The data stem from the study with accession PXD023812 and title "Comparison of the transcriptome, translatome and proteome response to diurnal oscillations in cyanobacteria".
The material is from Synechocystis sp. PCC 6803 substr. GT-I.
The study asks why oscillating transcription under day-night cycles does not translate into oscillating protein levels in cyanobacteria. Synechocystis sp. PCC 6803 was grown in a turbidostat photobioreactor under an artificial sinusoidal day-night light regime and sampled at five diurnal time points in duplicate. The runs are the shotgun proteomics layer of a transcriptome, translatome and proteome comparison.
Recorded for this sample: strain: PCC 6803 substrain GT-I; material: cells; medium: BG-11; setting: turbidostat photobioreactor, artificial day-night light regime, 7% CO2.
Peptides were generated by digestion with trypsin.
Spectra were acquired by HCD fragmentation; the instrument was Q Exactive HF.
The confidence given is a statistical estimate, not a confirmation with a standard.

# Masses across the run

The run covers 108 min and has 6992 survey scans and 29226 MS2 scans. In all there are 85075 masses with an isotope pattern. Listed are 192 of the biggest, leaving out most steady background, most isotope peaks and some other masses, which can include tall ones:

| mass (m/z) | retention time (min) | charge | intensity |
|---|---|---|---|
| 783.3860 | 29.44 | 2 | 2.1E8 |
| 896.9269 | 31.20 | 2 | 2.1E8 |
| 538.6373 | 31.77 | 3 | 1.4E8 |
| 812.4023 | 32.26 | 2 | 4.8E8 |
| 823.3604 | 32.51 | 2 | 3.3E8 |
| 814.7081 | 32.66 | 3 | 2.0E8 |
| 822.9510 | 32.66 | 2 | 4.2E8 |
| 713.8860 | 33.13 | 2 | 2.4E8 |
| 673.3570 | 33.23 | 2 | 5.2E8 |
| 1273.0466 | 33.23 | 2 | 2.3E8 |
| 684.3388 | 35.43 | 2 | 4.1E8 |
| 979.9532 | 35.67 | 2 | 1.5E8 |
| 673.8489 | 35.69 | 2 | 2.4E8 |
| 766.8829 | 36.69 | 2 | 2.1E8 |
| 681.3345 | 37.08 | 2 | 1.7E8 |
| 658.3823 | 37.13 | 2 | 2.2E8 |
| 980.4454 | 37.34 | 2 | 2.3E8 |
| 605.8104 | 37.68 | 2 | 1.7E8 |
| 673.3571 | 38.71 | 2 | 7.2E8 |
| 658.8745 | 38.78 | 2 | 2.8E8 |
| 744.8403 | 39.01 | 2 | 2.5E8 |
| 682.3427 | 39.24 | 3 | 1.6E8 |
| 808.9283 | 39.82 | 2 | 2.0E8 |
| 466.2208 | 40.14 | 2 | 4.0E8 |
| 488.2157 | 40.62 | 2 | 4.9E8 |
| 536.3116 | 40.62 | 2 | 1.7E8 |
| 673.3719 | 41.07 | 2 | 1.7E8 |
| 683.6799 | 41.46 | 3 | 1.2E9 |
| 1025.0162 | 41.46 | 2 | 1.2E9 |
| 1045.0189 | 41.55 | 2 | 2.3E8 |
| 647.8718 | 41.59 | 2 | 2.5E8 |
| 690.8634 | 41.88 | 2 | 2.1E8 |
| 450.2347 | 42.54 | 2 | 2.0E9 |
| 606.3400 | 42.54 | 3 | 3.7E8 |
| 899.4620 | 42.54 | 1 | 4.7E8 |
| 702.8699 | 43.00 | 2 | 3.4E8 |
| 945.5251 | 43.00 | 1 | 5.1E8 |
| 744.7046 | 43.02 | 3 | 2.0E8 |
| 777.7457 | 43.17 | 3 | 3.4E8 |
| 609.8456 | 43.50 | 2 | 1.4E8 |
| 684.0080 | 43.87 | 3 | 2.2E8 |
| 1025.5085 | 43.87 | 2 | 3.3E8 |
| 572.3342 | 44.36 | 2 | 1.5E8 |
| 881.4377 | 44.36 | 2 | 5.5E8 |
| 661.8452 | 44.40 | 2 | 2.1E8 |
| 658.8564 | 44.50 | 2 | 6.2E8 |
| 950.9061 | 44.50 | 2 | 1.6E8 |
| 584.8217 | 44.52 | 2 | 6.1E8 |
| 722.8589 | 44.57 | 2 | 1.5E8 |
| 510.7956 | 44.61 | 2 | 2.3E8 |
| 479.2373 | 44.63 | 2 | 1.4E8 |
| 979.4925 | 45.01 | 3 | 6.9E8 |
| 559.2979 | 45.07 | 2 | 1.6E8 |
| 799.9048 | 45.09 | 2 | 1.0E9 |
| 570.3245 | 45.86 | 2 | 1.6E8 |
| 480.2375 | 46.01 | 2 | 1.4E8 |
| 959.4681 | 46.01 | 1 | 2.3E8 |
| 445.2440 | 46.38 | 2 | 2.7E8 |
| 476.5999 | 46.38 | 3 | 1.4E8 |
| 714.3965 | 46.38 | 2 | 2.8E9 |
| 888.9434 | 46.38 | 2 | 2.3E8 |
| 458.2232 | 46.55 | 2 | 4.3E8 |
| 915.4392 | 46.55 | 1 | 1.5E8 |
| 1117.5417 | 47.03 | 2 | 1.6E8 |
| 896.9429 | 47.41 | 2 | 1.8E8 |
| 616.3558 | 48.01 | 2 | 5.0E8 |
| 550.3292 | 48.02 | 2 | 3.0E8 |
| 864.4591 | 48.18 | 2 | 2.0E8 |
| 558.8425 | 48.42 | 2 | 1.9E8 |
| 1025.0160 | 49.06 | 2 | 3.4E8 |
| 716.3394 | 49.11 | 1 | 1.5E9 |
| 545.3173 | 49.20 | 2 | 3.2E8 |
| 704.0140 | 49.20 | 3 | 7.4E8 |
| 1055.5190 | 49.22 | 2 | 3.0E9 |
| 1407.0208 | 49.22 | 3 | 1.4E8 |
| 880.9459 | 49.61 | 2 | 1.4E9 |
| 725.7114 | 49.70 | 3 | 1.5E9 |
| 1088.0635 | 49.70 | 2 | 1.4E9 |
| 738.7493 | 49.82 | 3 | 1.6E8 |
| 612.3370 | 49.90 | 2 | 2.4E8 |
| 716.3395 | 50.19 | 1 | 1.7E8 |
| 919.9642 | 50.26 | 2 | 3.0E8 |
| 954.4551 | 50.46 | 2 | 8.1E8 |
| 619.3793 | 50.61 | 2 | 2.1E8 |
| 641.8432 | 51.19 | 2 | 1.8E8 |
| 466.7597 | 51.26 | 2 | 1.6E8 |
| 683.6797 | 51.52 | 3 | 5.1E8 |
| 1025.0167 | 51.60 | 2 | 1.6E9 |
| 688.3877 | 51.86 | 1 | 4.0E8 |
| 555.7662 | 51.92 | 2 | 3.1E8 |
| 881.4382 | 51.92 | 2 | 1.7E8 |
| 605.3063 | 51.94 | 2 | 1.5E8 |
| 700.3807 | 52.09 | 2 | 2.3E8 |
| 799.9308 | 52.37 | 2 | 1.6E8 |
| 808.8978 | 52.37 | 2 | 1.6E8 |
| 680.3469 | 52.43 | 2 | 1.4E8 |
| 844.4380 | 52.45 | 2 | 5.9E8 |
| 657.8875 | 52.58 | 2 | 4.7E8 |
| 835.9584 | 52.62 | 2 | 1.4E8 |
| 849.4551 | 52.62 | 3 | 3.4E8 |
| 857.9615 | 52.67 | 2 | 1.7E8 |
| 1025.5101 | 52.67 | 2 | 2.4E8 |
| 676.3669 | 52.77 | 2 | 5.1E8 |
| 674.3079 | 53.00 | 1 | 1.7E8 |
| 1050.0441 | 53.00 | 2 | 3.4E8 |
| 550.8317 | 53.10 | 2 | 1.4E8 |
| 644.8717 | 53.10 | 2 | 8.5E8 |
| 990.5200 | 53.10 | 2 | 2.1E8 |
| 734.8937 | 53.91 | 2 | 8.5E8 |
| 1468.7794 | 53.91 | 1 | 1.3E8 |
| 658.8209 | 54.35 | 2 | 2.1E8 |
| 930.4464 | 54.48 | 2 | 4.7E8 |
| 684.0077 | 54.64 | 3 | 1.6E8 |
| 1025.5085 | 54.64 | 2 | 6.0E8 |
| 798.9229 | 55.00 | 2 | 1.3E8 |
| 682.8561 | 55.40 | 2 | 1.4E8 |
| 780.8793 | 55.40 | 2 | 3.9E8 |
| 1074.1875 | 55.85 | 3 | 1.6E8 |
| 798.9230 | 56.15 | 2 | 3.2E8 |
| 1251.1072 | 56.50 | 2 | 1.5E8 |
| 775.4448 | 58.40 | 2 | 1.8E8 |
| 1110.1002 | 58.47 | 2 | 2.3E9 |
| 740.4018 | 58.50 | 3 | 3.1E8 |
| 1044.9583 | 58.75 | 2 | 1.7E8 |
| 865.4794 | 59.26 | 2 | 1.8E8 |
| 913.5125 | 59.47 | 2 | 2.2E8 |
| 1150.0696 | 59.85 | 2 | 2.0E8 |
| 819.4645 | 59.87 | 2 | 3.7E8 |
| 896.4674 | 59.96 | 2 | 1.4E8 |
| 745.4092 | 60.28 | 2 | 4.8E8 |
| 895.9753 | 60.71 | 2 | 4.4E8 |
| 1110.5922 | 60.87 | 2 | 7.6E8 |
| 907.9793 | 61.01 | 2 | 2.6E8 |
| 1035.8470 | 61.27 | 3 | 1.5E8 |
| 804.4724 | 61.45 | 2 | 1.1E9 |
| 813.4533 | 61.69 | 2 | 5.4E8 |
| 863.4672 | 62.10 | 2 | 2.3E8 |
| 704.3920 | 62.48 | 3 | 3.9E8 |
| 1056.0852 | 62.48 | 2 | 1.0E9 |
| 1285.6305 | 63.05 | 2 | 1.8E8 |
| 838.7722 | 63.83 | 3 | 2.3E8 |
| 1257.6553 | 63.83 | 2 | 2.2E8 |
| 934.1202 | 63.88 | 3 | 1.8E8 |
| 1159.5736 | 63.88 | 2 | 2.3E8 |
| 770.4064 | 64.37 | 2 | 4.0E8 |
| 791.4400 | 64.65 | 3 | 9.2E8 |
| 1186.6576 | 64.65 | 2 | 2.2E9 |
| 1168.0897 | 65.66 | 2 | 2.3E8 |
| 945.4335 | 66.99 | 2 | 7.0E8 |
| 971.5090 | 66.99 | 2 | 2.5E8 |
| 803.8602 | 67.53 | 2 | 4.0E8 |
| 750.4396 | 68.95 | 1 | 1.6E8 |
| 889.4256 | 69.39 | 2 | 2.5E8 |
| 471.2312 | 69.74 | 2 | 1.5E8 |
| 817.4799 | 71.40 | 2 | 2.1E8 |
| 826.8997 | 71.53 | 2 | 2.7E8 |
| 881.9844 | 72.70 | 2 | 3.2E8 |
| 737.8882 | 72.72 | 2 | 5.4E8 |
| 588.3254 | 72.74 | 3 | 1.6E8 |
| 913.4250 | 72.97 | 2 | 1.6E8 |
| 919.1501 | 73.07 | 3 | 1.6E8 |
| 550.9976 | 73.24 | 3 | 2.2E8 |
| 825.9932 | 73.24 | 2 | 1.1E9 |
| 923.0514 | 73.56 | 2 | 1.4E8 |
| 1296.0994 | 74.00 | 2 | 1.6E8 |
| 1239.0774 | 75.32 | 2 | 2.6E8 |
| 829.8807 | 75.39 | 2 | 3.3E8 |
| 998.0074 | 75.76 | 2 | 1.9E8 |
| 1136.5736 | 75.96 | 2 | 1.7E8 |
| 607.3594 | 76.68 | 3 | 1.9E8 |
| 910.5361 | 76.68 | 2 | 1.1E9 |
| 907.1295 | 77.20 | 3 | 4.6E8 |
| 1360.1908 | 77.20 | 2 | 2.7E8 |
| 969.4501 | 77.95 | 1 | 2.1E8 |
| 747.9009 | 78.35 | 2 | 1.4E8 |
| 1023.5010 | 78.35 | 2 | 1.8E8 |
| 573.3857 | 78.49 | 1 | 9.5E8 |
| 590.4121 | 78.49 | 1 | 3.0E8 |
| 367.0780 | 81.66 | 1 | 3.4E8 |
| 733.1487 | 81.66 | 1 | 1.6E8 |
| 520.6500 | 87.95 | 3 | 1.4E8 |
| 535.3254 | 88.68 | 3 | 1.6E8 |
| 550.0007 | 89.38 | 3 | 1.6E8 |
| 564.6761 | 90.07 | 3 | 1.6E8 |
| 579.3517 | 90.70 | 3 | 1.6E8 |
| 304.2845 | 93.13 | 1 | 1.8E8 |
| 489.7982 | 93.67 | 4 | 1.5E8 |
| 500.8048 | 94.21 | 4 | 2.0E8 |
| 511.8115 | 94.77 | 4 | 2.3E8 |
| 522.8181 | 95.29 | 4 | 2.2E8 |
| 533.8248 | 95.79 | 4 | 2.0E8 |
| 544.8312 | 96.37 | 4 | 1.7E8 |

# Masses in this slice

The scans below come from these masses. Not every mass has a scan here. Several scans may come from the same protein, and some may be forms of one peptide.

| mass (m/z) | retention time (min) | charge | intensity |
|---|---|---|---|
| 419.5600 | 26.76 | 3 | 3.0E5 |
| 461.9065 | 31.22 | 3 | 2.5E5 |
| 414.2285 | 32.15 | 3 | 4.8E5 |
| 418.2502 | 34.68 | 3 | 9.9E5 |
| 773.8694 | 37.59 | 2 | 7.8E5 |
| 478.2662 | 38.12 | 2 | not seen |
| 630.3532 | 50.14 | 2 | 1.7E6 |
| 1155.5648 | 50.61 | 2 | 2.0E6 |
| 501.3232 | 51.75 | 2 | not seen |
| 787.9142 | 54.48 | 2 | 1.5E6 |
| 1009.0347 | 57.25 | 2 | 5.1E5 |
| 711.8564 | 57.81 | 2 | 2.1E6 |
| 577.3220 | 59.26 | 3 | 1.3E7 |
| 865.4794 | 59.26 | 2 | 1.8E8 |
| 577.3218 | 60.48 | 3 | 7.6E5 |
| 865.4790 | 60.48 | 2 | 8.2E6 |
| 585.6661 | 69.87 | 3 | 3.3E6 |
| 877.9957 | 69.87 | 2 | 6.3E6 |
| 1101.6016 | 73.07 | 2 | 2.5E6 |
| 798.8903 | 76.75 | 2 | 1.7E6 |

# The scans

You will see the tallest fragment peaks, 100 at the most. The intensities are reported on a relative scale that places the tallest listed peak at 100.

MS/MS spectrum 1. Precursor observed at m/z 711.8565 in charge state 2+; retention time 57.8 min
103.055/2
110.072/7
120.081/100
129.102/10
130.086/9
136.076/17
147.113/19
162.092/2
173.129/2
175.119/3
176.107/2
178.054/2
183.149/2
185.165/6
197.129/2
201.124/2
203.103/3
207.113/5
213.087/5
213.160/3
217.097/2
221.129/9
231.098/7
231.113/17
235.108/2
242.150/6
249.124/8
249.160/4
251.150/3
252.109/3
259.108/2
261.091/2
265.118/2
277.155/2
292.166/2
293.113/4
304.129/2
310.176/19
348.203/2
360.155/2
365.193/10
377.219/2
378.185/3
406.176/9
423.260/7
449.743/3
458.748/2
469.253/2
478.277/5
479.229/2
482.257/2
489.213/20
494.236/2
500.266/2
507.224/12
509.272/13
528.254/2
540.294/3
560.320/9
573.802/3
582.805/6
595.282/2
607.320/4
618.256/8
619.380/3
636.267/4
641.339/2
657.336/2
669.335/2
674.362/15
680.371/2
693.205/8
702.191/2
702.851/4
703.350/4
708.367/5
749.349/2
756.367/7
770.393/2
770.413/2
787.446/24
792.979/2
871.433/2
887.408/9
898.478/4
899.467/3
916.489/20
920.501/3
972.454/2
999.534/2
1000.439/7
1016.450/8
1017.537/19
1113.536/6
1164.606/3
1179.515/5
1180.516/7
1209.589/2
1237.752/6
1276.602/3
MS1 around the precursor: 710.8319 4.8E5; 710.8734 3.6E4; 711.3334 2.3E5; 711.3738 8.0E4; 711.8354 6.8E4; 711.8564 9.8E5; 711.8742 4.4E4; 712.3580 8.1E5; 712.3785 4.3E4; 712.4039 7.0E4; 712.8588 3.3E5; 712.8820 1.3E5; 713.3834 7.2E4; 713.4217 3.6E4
Interpreted peaks: imm(F) (120.081); y6 (787.446); y7 (916.489); b4-H2O (489.213); y8 (1017.537); y2 (310.176); y1 (147.113); a2 (231.113); imm(Y) (136.076); y5 (674.362); y8²⁺ (509.272); b4 (507.224); LNH internal (365.193); y1-H2O (129.102); y1-NH3 (130.086); FT-CO internal (221.129); b3 (406.176); y4 (560.320); b5-H2O (618.256); FT internal (249.124); y3 (423.260); imm(H) (110.072); TE internal (231.098); b9 (1113.536); y9²⁺ (582.805); TE-H2O internal (213.087); LNHL internal (478.277); parent-H2O²⁺+i (703.350); LY-CO internal (249.160); b5 (636.267); y7-H2O (898.478); parent-H2O²⁺ (702.851); a3 (378.185); TE-CO internal (203.103); NH internal (252.109); HL internal (251.150); y7-NH3 (899.467); b10 (1276.602); y7-H2O²⁺ (449.743); y9-H2O²⁺ (573.802); y9 (1164.606); b2 (259.108); y5-NH3 (657.336); ELNH internal (494.236); y6-NH3 (770.413); y7²⁺ (458.748); NHLY internal (528.254); a4 (479.229); y8-H2O²⁺ (500.266); LY internal (277.155); y2-H2O (292.166); y8-H2O (999.534); b6 (749.349)
Peptide: (pyro)-QFFTELNHLYK (very strong, 99%)
Source protein: 1,4-alpha-glucan branching enzyme GlgB (glgB, P52981)
Further peaks fit a co-eluting peptide: AGLYEMSEAFFR/2 at m/z 710.83, with y1 (175.119); b3 (242.150); y3 (469.253); y4 (540.294); y5 (669.335); y6 (756.367); y7 (887.408); y8 (1016.450); y9 (1179.515)

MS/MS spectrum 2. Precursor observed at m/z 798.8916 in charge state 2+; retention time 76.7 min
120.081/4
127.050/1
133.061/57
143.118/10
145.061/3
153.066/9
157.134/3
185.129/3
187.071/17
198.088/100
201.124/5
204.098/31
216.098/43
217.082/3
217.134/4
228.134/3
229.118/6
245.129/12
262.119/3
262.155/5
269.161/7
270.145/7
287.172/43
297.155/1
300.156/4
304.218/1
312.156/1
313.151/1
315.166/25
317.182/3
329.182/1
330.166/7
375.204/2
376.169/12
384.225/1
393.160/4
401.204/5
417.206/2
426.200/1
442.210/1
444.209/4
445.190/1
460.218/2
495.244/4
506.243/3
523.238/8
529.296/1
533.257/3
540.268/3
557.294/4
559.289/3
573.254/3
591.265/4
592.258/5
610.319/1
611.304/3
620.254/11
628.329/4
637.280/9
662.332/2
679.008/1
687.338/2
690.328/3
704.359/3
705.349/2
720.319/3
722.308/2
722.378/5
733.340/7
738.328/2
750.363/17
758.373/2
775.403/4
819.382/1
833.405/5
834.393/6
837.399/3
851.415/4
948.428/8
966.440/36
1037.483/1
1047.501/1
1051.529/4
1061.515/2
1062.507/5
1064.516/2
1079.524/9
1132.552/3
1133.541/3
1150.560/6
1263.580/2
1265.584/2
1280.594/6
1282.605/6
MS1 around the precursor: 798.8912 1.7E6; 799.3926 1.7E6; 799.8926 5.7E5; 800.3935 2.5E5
Interpreted peaks: b3-H2O (198.088); y1 (133.061); b3 (216.098); a4 (287.172); y2 (204.098); b4 (315.166); y2-NH3 (187.071); PFMFNL internal (750.363); PFM internal (376.169); PF internal (245.129); PFMFN internal (637.280); PFMF internal (523.238); LTD internal (330.166); DL internal (229.118); b12 (1280.594); y11 (1282.605); TDLA internal (401.204); DL-CO internal (201.124); PF-CO internal (217.134); MFN internal (393.160); y3-NH3 (300.156); y6-H2O (628.329); imm(F) (120.081); NLTD internal (444.209); FN internal (262.119); b7 (690.328); y3 (317.182); b8 (837.399); TD internal (217.082); y5 (533.257); b2 (145.061); MFNL internal (506.243); LA internal (185.129); LA-CO internal (157.134); b6 (559.289); NL internal (228.134); FNL internal (375.204); b12-NH3 (1263.580); b10 (1064.516); a7 (662.332); y11-NH3 (1265.584); b8-H2O (819.382); b4-H2O (297.155); b2-H2O (127.050); b10-NH3 (1047.501); LTD-H2O internal (312.156); NLT internal (329.182)
Peptide: GSAVPFMFNLTDLAN (very strong, 99%)
Source protein: Prohibitin (phb, P72754)

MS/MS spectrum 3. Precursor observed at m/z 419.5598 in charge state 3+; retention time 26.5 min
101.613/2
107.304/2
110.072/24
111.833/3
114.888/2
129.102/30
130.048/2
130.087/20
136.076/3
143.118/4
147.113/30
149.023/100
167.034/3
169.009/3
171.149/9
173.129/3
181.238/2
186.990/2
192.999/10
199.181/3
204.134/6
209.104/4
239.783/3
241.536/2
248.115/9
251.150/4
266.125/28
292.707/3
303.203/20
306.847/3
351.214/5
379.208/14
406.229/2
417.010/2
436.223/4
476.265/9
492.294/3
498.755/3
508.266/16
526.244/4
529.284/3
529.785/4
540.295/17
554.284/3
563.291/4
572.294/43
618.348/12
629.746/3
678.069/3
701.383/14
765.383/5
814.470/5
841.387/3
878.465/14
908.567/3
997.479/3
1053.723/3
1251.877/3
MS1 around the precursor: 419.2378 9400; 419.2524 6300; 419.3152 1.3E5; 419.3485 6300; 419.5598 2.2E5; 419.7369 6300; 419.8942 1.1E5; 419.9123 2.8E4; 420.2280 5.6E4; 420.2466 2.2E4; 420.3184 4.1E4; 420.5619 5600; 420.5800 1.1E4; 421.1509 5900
Interpreted peaks: y11²⁺ (572.294); y1 (147.113); y1-H2O (129.102); GAH internal (266.125); imm(H) (110.072); y1-NH3 (130.087); y3 (303.203); y11-CH4SO²⁺ (540.295); y9²⁺ (508.266); b4 (379.208); y7-CH4SO (701.383); y8 (878.465); y6 (618.348); y9-CH4SO²⁺ (476.265); a4 (351.214); y7 (765.383); y8-CH4SO (814.470); y11-H2O²⁺ (563.291); a2 (143.118); b5 (492.294)
Peptide: LGAHLM(ox)TVDGVK (very strong, 99%)
Source protein: 1,4-alpha-glucan branching enzyme GlgB (glgB, P52981)

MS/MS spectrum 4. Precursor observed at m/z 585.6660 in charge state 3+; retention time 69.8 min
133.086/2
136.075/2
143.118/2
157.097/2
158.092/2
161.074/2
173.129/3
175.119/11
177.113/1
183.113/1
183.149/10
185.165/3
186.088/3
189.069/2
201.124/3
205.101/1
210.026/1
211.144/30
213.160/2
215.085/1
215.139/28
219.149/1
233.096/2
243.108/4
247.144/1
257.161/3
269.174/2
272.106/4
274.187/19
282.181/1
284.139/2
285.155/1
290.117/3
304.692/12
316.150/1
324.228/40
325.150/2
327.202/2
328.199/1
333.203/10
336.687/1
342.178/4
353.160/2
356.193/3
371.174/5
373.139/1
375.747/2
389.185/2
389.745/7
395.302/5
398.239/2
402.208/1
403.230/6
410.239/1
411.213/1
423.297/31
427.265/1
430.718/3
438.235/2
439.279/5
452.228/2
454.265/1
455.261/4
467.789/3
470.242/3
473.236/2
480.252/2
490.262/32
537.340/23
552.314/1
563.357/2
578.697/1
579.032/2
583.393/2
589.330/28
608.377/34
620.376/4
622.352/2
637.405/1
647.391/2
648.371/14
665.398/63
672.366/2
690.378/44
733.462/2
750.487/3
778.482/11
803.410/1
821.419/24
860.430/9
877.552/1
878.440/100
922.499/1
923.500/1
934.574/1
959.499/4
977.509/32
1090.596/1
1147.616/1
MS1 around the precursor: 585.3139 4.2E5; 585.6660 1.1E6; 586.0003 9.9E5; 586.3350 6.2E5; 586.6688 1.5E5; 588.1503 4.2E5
Interpreted peaks: y8 (878.440); b7 (665.398); y6 (690.378); b3 (324.228); b6 (608.377); y9 (977.509); y4 (490.262); b4 (423.297); b2 (211.144); y5 (589.330); y7 (821.419); b5 (537.340); y2 (274.187); b7-NH3 (648.371); y1 (175.119); b8 (778.482); a2 (183.149); y8-H2O (860.430); y3 (403.230); a4 (395.302); GMT-H2O internal (272.106); y9-H2O (959.499); VNAG internal (342.178); NAG internal (243.108); a8 (750.487); y8-H2O²⁺ (430.718); GMT internal (290.117); NAGI internal (356.193); TV-CO internal (173.129); LV-CO internal (185.165); TV internal (201.124); NA internal (186.088); y2-NH3 (257.161); VG internal (157.097); y9-H2O²⁺ (480.252); LVN internal (327.202); b7-H2O (647.391); MT internal (233.096); VGMT internal (389.185); y1-NH3 (158.092); GM internal (189.069); ALVN internal (398.239); LV internal (213.160); GM-CO internal (161.074); y6-H2O (672.366); y4-NH3 (473.236); VNA internal (285.155); MT-CO internal (205.101); a7 (637.405); MT-H2O internal (215.085); b9 (877.552); y11 (1147.616); y7-H2O²⁺ (402.208); y7-H2O (803.410); y10 (1090.596); TV-H2O internal (183.113); VSE internal (316.150); b10 (934.574); y7²⁺ (411.213); y6-H2O²⁺ (336.687)
Peptide: (+26)-IALVNAGIVGMTVSEVR (strong, 90%)
Source protein: Nitrogen regulatory protein P-II (glnB, Q55247)

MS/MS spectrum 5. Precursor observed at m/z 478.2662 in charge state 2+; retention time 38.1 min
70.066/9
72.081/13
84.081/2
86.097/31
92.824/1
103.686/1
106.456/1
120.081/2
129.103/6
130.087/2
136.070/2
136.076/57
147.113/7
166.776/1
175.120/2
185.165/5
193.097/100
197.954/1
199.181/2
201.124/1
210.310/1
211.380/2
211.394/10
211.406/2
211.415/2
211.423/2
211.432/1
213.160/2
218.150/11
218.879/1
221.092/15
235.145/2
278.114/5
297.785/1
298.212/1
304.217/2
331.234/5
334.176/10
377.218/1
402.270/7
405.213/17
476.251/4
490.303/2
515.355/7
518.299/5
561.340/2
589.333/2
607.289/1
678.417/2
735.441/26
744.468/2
Interpreted peaks: a2 (193.097); imm(Y) (136.076); imm(L/I) (86.097); y7 (735.441); GYLA internal (405.213); b2 (221.092); y2 (218.150); GYL internal (334.176); y5 (515.355); y4 (402.270); y1 (147.113); y1-H2O (129.103); y3 (331.234); b3 (278.114); y6 (678.417); imm(K-NH3) (84.081); y1-NH3 (130.087); b6-H2O (607.289); y2-NH3 (201.124); LAI internal (298.212)
Peptide: GYGYLAIAK (very strong, 99%)
Source protein: Sll0994 protein (sll0994, P73131)

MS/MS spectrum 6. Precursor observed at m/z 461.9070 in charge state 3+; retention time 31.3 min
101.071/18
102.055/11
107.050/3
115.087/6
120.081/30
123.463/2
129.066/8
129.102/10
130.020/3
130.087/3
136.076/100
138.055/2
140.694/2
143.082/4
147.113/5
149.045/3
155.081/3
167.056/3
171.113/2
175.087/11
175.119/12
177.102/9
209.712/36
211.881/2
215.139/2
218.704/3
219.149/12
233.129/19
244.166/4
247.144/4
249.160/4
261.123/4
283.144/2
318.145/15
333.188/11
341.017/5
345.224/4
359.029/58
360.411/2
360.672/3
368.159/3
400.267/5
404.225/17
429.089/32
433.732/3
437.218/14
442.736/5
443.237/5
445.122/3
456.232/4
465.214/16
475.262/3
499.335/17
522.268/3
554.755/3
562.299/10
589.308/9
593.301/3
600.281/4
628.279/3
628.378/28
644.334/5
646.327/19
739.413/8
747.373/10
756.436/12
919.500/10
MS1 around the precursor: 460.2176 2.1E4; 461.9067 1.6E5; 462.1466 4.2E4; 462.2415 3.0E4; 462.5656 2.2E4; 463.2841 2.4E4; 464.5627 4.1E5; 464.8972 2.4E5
Interpreted peaks: imm(Y) (136.076); imm(F) (120.081); y5 (628.378); a2 (233.129); imm(Q) (101.071); y4 (499.335); b4 (465.214); b3 (318.145); a4 (437.218); y6 (756.436); imm(E) (102.055); y1-H2O (129.102); y9²⁺ (562.299); y7 (919.500); y6-NH3 (739.413); y3 (400.267); y1 (147.113); y2 (244.166); a5 (600.281); b2 (261.123); parent-NH3³⁺ (456.232); b5 (628.279); y1-NH3 (130.087); YGF internal (368.159)
Peptide: PYGFYQEVRPK (very strong, 99%)
Source protein: 1,4-alpha-glucan branching enzyme GlgB (glgB, P52981)

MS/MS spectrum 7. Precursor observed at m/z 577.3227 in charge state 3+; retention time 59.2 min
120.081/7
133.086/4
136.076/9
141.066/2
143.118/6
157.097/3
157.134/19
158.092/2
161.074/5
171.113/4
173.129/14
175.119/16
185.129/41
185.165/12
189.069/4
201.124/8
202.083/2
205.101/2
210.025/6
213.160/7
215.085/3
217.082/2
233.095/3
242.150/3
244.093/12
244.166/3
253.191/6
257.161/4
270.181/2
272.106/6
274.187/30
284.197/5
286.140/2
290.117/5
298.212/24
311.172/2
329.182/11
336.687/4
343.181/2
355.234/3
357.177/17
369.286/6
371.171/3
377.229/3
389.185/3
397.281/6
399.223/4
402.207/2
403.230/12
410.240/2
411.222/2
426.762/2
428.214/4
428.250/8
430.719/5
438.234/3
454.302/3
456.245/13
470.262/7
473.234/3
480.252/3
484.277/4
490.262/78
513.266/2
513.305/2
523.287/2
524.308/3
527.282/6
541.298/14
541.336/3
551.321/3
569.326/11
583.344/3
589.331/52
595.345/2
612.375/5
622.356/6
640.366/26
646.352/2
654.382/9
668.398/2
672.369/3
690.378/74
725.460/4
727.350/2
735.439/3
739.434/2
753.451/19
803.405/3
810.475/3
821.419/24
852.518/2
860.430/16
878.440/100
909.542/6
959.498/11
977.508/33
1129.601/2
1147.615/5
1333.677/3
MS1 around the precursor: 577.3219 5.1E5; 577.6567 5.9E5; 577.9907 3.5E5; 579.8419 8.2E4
Compared with scan 4, this peptide measures about 25.03 Da lighter. Recurring here: that scan's y3, y4, y5, y6, y7, y8, y9 and y11. Shifted by that mass: scan 4's b6 to 583.344, b7 to 640.366, b8 to 753.451, b9 to 852.518, b10 to 909.542.
Interpreted peaks: y8 (878.440); y4 (490.262); y6 (690.378); y5 (589.331); b2 (185.129); y9 (977.508); y2 (274.187); b7 (640.366); b3 (298.212); y7 (821.419); a2 (157.134); b8 (753.451); N(deam)AGI internal (357.177); y8-H2O (860.430); y1 (175.119); TV-CO internal (173.129); y3 (403.230); N(deam)AG internal (244.093); LV-CO internal (185.165); y9-H2O (959.498); TV internal (201.124); LV internal (213.160); b10 (909.542); b4 (397.281); a4 (369.286); GI-CO internal (143.118); b7-H2O (622.356); GMT-H2O internal (272.106); a7 (612.375); y8-H2O²⁺ (430.719); ALV internal (284.197); GM-CO internal (161.074); y11 (1147.615); GMT internal (290.117); GM internal (189.069); y2-NH3 (257.161); GI internal (171.113); a8 (725.460); ALVN(deam) internal (399.223); y6-H2O²⁺ (336.687); b8-H2O (735.439); y7-H2O (803.405); VG internal (157.097); AGI internal (242.150); MT internal (233.095); b6 (583.344); VGMT internal (389.185); y9-H2O²⁺ (480.252); y6-H2O (672.369); y13 (1333.677); y4-NH3 (473.234); MT-H2O internal (215.085); b9 (852.518); SE internal (217.082); GIV internal (270.181); VN(deam)A internal (286.140); MT-CO internal (205.101); y11-H2O (1129.601); y1-NH3 (158.092); y7-H2O²⁺ (402.207)
Peptide: IALVN(deam)AGIVGMTVSEVR (very strong, 98%)
Source protein: Nitrogen regulatory protein P-II (glnB, Q55247)

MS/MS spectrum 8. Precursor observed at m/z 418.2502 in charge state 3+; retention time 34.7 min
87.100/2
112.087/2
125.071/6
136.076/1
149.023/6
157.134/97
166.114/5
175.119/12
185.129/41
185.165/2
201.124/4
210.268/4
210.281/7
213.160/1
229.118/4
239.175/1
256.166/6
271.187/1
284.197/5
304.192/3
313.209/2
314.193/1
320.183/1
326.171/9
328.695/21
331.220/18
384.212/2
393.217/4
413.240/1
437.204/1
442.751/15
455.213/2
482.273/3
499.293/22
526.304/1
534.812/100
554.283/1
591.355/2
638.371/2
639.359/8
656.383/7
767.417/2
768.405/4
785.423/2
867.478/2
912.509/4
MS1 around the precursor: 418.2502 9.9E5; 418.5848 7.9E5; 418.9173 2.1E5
Interpreted peaks: y9²⁺ (534.812); a2 (157.134); b2 (185.129); y8²⁺ (499.293); y5²⁺ (328.695); y2 (331.220); y7²⁺ (442.751); y1 (175.119); VEP internal (326.171); y5-NH3 (639.359); y5 (656.383); b3 (256.166); y2²⁺ (166.114); ALV internal (284.197); y6²⁺ (393.217); VE internal (229.118); y6-NH3 (768.405); VE-CO internal (201.124); PIDR internal (482.273); y6-H2O (767.417); y5-H2O (638.371); LV-CO internal (185.165); y10²⁺ (591.355); y2-H2O (313.209); y6 (785.423); EPID internal (455.213); y6-H2O²⁺ (384.212); imm(R-NH3) (112.087); y5-NH3²⁺ (320.183); ALVE internal (413.240); y9-NH3²⁺ (526.304); LV internal (213.160); y2-NH3 (314.193)
Peptide: AIALVEPIDRR (very strong, 99%)
Source protein: RNA helicase CrhR (crhR, Q55804)

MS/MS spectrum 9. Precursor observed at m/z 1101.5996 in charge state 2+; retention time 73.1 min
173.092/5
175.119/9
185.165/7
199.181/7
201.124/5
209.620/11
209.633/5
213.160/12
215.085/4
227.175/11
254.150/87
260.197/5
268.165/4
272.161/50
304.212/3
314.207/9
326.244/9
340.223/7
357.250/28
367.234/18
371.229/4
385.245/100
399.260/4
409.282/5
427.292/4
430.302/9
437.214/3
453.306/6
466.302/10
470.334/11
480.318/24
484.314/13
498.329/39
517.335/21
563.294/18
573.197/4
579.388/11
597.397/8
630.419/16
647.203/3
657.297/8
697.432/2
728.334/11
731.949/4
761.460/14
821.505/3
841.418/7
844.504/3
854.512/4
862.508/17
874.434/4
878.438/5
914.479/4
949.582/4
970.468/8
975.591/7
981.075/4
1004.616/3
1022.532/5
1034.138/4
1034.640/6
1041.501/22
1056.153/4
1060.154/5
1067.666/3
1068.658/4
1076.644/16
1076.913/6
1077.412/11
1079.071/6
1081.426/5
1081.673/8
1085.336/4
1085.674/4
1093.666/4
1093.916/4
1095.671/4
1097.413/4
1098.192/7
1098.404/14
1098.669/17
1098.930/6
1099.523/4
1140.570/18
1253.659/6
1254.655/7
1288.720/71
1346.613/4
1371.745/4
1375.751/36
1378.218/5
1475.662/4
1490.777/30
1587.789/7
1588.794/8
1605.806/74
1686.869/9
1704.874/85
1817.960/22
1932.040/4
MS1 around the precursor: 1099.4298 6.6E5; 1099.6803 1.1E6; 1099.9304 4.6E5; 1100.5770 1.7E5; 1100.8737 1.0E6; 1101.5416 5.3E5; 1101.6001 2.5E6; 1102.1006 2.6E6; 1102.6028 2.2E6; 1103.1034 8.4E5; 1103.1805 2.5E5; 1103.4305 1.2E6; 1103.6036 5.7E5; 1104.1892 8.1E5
Interpreted peaks: b4 (385.245); b3-H2O (254.150); y16 (1704.874); y15 (1605.806); y12 (1288.720); b3 (272.161); b5 (498.329); y13 (1375.751); y14 (1490.777); a4 (357.250); b5-H2O (480.318); y17 (1817.960); y5 (517.335); b4-H2O (367.234); y8 (862.508); y10 (1076.644); y6 (630.419); y7 (761.460); VL internal (213.160); a5 (470.334); LI internal (227.175); b6-H2O (579.388); y4 (430.302); y16-H2O (1686.869); TVL internal (314.207); VLI internal (326.244); y15-H2O+i (1588.794); b6 (597.397); LI-CO internal (199.181); VL-CO internal (185.165); y9 (975.591); y15-H2O (1587.789); TV internal (201.124); b2 (173.092); y2 (260.197); TVLI internal (427.292); LSGL internal (371.229); b9 (914.479); y8-H2O (844.504)
Peptide: ATVLIVDDSPDTLTMLSGLLK (very strong, 99%)
Source protein: histidine kinase (slr2099, P73927)

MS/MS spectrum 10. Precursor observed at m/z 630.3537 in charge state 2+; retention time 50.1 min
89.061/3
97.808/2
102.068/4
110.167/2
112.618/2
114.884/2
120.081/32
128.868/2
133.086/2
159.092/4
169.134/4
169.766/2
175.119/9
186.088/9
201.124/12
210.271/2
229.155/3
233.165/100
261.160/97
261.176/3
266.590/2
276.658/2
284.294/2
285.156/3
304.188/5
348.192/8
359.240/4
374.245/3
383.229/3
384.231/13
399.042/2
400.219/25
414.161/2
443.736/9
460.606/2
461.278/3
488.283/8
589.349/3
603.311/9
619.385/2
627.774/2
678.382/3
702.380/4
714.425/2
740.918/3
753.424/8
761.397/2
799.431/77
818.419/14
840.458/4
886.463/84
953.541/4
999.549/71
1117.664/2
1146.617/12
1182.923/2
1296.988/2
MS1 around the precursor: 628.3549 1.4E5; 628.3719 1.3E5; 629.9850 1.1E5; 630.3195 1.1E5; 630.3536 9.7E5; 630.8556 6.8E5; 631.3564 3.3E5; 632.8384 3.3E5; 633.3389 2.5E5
Interpreted peaks: a2 (233.165); b2 (261.160); y8 (886.463); y7 (799.431); y9 (999.549); imm(F) (120.081); y7²⁺ (400.219); y10 (1146.617); IS internal (201.124); y5 (603.311); y1 (175.119); y8²⁺ (443.736); FIS internal (348.192); y4 (488.283); y6 (702.380); b3 (374.245); b4 (461.278)
Peptide: IFISPVDS(fo)VVR (moderate, 70%)
Source protein: Nitrogen regulatory protein P-II (glnB, Q55247), if the peptide is right

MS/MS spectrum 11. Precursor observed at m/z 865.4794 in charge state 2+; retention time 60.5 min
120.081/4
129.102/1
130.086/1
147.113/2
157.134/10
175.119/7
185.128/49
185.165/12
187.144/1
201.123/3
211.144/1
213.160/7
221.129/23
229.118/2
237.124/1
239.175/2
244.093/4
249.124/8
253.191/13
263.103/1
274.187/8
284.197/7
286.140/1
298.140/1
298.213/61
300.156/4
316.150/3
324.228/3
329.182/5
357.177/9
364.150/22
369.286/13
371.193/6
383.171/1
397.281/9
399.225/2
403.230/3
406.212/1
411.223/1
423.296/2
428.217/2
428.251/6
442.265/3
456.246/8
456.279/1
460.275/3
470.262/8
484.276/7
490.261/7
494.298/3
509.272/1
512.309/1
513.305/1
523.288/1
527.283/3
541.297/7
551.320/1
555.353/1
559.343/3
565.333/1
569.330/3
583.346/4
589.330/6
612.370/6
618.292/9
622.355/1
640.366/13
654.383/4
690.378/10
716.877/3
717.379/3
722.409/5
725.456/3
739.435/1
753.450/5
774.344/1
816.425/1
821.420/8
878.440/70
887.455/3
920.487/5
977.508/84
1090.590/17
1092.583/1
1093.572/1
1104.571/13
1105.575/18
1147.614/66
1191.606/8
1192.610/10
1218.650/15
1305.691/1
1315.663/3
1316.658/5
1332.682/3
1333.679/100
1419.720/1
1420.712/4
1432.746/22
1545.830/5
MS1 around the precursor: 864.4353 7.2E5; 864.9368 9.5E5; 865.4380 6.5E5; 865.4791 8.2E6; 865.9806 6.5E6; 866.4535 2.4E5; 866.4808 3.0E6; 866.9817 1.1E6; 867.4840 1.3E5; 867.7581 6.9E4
The same neutral mass as scan 7, in a different charge state. Recurring here: that scan's y4, y5, y6, y7, y8, y9, y11 and y13.
Interpreted peaks: y13 (1333.679); y9 (977.508); y8 (878.440); y11 (1147.614); b3 (298.213); b2 (185.128); y14 (1432.746); y10 (1090.590); y12 (1218.650); b7 (640.366); a4 (369.286); LV-CO internal (185.165); y6 (690.378); a2 (157.134); N(deam)AGI internal (357.177); b4 (397.281); y7 (821.420); y2 (274.187); y4 (490.261); y1 (175.119); LV internal (213.160); ALV internal (284.197); a7 (612.370); y5 (589.330); b8 (753.450); y13-NH3 (1316.658); y15 (1545.830); b6 (583.346); N(deam)AG internal (244.093); y14²⁺+i (717.379); y13-H2O (1315.663); y14²⁺ (716.877); VSE internal (316.150); a8 (725.456); TV internal (201.123); y3 (403.230); b5-H2O (494.298); ALVN(deam) internal (399.225); EV internal (229.118); b5 (512.309); VN(deam)A internal (286.140); b7-H2O (622.355); b6-H2O (565.333); VSE-H2O internal (298.140); a6 (555.353)
Peptide: IALVN(deam)AGIVGMTVSEVR (very strong, 99%)
Source protein: Nitrogen regulatory protein P-II (glnB, Q55247)

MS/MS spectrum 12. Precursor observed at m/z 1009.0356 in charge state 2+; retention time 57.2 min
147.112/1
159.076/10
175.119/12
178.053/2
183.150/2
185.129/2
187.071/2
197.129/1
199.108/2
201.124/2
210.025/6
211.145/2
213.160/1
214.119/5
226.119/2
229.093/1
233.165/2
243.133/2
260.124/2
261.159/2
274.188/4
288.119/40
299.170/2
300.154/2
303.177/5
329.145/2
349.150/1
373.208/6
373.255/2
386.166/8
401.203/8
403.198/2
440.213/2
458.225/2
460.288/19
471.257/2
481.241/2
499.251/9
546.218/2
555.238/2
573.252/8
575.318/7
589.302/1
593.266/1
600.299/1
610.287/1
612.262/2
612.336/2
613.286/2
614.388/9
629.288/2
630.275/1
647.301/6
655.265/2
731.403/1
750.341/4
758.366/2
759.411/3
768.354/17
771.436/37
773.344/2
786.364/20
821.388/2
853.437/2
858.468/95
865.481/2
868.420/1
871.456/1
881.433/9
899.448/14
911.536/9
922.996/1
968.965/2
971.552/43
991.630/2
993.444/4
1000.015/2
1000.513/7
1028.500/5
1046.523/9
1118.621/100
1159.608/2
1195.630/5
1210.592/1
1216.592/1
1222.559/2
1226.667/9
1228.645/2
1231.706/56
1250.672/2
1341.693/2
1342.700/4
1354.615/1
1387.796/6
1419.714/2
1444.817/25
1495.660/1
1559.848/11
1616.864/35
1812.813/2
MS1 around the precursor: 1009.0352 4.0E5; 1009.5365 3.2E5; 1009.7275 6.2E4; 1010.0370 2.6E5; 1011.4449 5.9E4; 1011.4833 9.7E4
Interpreted peaks: y10 (1118.621); y8 (858.468); y11 (1231.706); y9 (971.552); b3 (288.119); y7 (771.436); y15 (1616.864); y13 (1444.817); b8 (786.364); y4 (460.288); b8-H2O (768.354); b9 (899.448); y1 (175.119); y14 (1559.848); b2 (159.076); b10 (1046.523); b9-H2O (881.433); b6 (573.252); b4 (401.203); GDGK(fo) internal (386.166); parent-NH3²⁺ (1000.513); y5 (575.318); y12 (1387.796); a4 (373.208); GK(fo) internal (214.119); b10-H2O (1028.500); y2 (274.188); IF internal (261.159); IS internal (201.124); y16²⁺ (865.481); b11 (1159.608); DGK(fo) internal (329.145); GEI internal (300.154); IF-CO internal (233.165); GE internal (187.071); y3 (373.255); a8 (758.366); b5-H2O (440.213); a3 (260.124); b6-H2O (555.238); b5 (458.225); EI internal (243.133); b7-H2O (612.262); b7 (630.275); PV internal (197.129); a9 (871.456)
Peptide: TGEIGDGK(fo)IFISPVDSVVR (strong, 90%)
Source protein: Nitrogen regulatory protein P-II (glnB, Q55247)

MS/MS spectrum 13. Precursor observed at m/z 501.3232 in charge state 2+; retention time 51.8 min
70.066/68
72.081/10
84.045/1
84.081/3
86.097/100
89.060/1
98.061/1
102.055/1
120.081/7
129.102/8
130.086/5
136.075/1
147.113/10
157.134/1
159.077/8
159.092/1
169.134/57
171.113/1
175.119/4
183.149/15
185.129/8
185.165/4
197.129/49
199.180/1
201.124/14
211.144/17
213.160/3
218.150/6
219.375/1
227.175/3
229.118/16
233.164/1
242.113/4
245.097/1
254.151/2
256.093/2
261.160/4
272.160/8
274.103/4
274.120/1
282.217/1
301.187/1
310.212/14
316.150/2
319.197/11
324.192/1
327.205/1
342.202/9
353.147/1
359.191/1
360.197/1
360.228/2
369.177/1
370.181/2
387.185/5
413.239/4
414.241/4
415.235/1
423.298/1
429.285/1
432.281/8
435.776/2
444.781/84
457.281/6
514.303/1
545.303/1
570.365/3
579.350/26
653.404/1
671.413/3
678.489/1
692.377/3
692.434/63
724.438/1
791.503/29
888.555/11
Interpreted peaks: imm(L/I) (86.097); y8²⁺ (444.781); imm(P) (70.066); y6 (692.434); PV-CO internal (169.134); PV internal (197.129); y7 (791.503); y5 (579.350); b2 (211.144); a2 (183.149); y2-NH3 (201.124); b3 (310.212); y3 (319.197); y8 (888.555); y1 (147.113); imm(V) (72.081); y4 (432.281); y1-H2O (129.102); imm(F) (120.081); PVIF internal (457.281); y2 (218.150); y1-NH3 (130.086); IF internal (261.160); VI-CO internal (185.165); b5 (570.365); VI internal (213.160); imm(K-NH3) (84.081); PVIFLT internal (671.413); VIF internal (360.228); y8-H2O²⁺ (435.776); y3-H2O (301.187); a3 (282.217); b4 (423.298); IF-CO internal (233.164)
Peptide: IPVIFLTAK (very strong, 99%)
Source protein: histidine kinase (slr2099, P73927)

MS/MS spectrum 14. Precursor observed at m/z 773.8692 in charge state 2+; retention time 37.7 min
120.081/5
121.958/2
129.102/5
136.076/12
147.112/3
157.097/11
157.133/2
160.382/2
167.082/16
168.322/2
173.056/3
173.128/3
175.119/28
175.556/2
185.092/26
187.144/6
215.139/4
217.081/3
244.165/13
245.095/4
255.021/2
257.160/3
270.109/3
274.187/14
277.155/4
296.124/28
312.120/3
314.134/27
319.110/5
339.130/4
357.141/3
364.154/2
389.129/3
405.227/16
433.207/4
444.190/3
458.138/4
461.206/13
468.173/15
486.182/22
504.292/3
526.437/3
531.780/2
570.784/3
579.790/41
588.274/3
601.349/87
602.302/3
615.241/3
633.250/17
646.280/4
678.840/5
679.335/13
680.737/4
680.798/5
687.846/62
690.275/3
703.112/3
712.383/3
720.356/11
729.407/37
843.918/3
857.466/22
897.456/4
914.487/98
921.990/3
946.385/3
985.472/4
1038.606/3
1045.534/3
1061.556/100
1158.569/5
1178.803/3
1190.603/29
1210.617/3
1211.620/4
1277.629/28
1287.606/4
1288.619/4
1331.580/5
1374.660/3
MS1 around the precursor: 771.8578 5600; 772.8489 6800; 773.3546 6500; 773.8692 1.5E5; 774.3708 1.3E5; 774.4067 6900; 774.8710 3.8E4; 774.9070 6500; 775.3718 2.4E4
Interpreted peaks: y9 (1061.556); y8 (914.487); y5 (601.349); y12²⁺ (687.846); y6 (729.407); y10 (1190.603); y11 (1277.629); PSE-H2O internal (296.124); y1 (175.119); PSE internal (314.134); PS internal (185.092); b5 (486.182); y7 (857.466); b6 (633.250); y3 (405.227); PS-H2O internal (167.082); b5-H2O (468.173); y2 (274.187); PSEF internal (461.206); y12-NH3²⁺ (679.335); PS-CO internal (157.097); imm(F) (120.081); y12-H2O²⁺ (678.840); PSEFGQ internal (646.280); y8-NH3 (897.456); b4-H2O (339.130); y6-NH3 (712.383); b9 (946.385); y2-NH3 (257.160); b7 (690.275); b2 (173.056); b6-H2O (615.241); b3 (270.109); SE internal (217.081); b4 (357.141); y4 (504.292)
Peptide: GDPSEFGQQPVMVR (very strong, 99%)
Source protein: Riboflavin biosynthesis protein RibBA (ribBA, P74104)

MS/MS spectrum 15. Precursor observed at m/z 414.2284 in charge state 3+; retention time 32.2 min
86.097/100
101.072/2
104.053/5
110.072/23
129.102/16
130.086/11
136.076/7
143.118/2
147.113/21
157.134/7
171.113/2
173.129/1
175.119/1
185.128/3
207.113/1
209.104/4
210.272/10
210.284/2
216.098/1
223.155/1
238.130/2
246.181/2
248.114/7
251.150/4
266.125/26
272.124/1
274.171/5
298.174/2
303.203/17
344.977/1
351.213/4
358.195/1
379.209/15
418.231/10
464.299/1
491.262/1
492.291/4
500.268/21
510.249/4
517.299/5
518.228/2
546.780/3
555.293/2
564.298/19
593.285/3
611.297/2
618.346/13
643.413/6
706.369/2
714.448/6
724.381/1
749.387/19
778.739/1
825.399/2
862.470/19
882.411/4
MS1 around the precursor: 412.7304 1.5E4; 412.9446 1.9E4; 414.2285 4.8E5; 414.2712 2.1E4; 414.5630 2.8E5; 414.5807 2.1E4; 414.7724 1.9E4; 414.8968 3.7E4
Against scan 3, the neutral mass is about 15.99 Da lighter. Shared peaks include scan 3's b4, b5, y1, y3 and y6. Moved by the same mass, divided by the ion's charge: scan 3's y7 to 749.387, y8 to 862.470, y9²⁺ to 500.268, y11²⁺ to 564.298.
Interpreted peaks: imm(L/I) (86.097); GAH internal (266.125); imm(H) (110.072); y9²⁺ (500.268); y1 (147.113); y7 (749.387); y11²⁺ (564.298); y8 (862.470); y3 (303.203); y1-H2O (129.102); b4 (379.209); y6 (618.346); y1-NH3 (130.086); y4 (418.231); imm(M) (104.053); y5 (517.299); a4 (351.213); AH internal (209.104); HL internal (251.150); b5 (492.291); y11-H2O²⁺ (555.293); b7-H2O (706.369); a2 (143.118); b2 (171.113); y2 (246.181); a5 (464.299); y9-H2O²⁺ (491.262); VDG internal (272.124); HL-CO internal (223.155); b7 (724.381)
Peptide: LGAHLMTVDGVK (very strong, 99%)
Source protein: 1,4-alpha-glucan branching enzyme GlgB (glgB, P52981)

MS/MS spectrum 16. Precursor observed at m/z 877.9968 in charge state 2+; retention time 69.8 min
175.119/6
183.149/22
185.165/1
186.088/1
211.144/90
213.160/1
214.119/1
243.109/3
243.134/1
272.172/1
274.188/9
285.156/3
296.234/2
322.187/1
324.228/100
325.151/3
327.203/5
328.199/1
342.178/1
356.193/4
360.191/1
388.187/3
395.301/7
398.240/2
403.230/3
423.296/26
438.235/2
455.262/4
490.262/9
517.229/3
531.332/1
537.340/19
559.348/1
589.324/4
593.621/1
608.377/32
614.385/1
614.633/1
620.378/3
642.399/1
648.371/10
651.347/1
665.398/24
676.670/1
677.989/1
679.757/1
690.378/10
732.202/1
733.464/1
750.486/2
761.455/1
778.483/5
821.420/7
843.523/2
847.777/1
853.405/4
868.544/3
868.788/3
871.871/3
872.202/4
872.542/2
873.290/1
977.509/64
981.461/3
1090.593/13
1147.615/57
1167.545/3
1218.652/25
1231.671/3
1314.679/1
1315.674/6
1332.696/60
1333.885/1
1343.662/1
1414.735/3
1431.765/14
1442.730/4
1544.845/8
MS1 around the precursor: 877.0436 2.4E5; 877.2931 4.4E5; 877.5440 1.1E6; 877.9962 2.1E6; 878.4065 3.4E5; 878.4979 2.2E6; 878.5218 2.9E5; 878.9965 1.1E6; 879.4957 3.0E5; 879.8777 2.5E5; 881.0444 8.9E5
The same neutral mass as scan 4, at another charge and at about the same time. The peaks in common include that scan's y2, y3, y4, y6, y7, y9, y10 and y11.
Interpreted peaks: b3 (324.228); b2 (211.144); y9 (977.509); y13 (1332.696); y11 (1147.615); b6 (608.377); b4 (423.296); y12 (1218.652); b7 (665.398); a2 (183.149); b5 (537.340); y14 (1431.765); y10 (1090.593); y6 (690.378); b7-NH3 (648.371); y2 (274.188); y4 (490.262); y15 (1544.845); a4 (395.301); y7 (821.420); y1 (175.119); y13-NH3 (1315.674); b8 (778.483); LVN internal (327.203); NAGI internal (356.193); y14-NH3 (1414.735); y3 (403.230); VNA internal (285.156); NAG internal (243.109); a8 (750.486); ALVN internal (398.240); a3 (296.234); VN internal (214.119); VNAG internal (342.178); LV-CO internal (185.165); LV internal (213.160); NA internal (186.088); b8-NH3 (761.455); y13-H2O (1314.679)
Peptide: (+26)-IALVNAGIVGMTVSEVR (strong, 90%)
Source protein: Nitrogen regulatory protein P-II (glnB, Q55247)

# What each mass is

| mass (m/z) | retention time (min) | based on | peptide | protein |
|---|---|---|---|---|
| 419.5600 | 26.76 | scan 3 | LGAHLM(ox)TVDGVK | glgB |
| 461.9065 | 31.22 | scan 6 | PYGFYQEVRPK | glgB |
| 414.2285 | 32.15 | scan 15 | LGAHLMTVDGVK | glgB |
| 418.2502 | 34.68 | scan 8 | AIALVEPIDRR | crhR |
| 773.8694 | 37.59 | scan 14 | GDPSEFGQQPVMVR | ribBA |
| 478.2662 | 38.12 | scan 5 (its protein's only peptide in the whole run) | GYGYLAIAK | Sll0994 protein (P73131) (rests on one peptide) |
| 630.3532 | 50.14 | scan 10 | IFISPVDS(fo)VVR (uncertain) | glnB, if the peptide is right |
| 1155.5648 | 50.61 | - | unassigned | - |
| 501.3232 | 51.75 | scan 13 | IPVIFLTAK | histidine kinase (P73927) |
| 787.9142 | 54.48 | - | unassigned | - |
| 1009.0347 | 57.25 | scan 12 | TGEIGDGK(fo)IFISPVDSVVR | glnB |
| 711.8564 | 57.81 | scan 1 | (pyro)-QFFTELNHLYK | glgB |
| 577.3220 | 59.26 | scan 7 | IALVN(deam)AGIVGMTVSEVR | glnB |
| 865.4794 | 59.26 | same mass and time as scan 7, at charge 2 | IALVN(deam)AGIVGMTVSEVR | glnB |
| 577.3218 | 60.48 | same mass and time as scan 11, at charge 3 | IALVN(deam)AGIVGMTVSEVR | glnB |
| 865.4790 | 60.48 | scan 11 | IALVN(deam)AGIVGMTVSEVR | glnB |
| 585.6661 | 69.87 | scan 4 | (+26)-IALVNAGIVGMTVSEVR | glnB |
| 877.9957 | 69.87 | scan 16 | (+26)-IALVNAGIVGMTVSEVR | glnB |
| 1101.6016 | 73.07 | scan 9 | ATVLIVDDSPDTLTMLSGLLK | histidine kinase (P73927) |
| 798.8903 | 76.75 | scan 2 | GSAVPFMFNLTDLAN | phb |

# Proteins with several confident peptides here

- Scans 1, 3, 6 and 15: 3 peptides of 1,4-alpha-glucan branching enzyme GlgB (glgB, P52981). These scans cover residues 129-140, 208-218 and 627-637 of its 770 residues.
- Scans 4, 7, 11, 12 and 16: 2 peptides of Nitrogen regulatory protein P-II (glnB, Q55247). These scans cover residues 18-34 and 83-101 of its 112 residues. Scan 10 may belong here too.
- Scans 9 and 13: 2 peptides of histidine kinase (slr2099, P73927). These scans cover residues 11-31 and 85-93 of its 366 residues.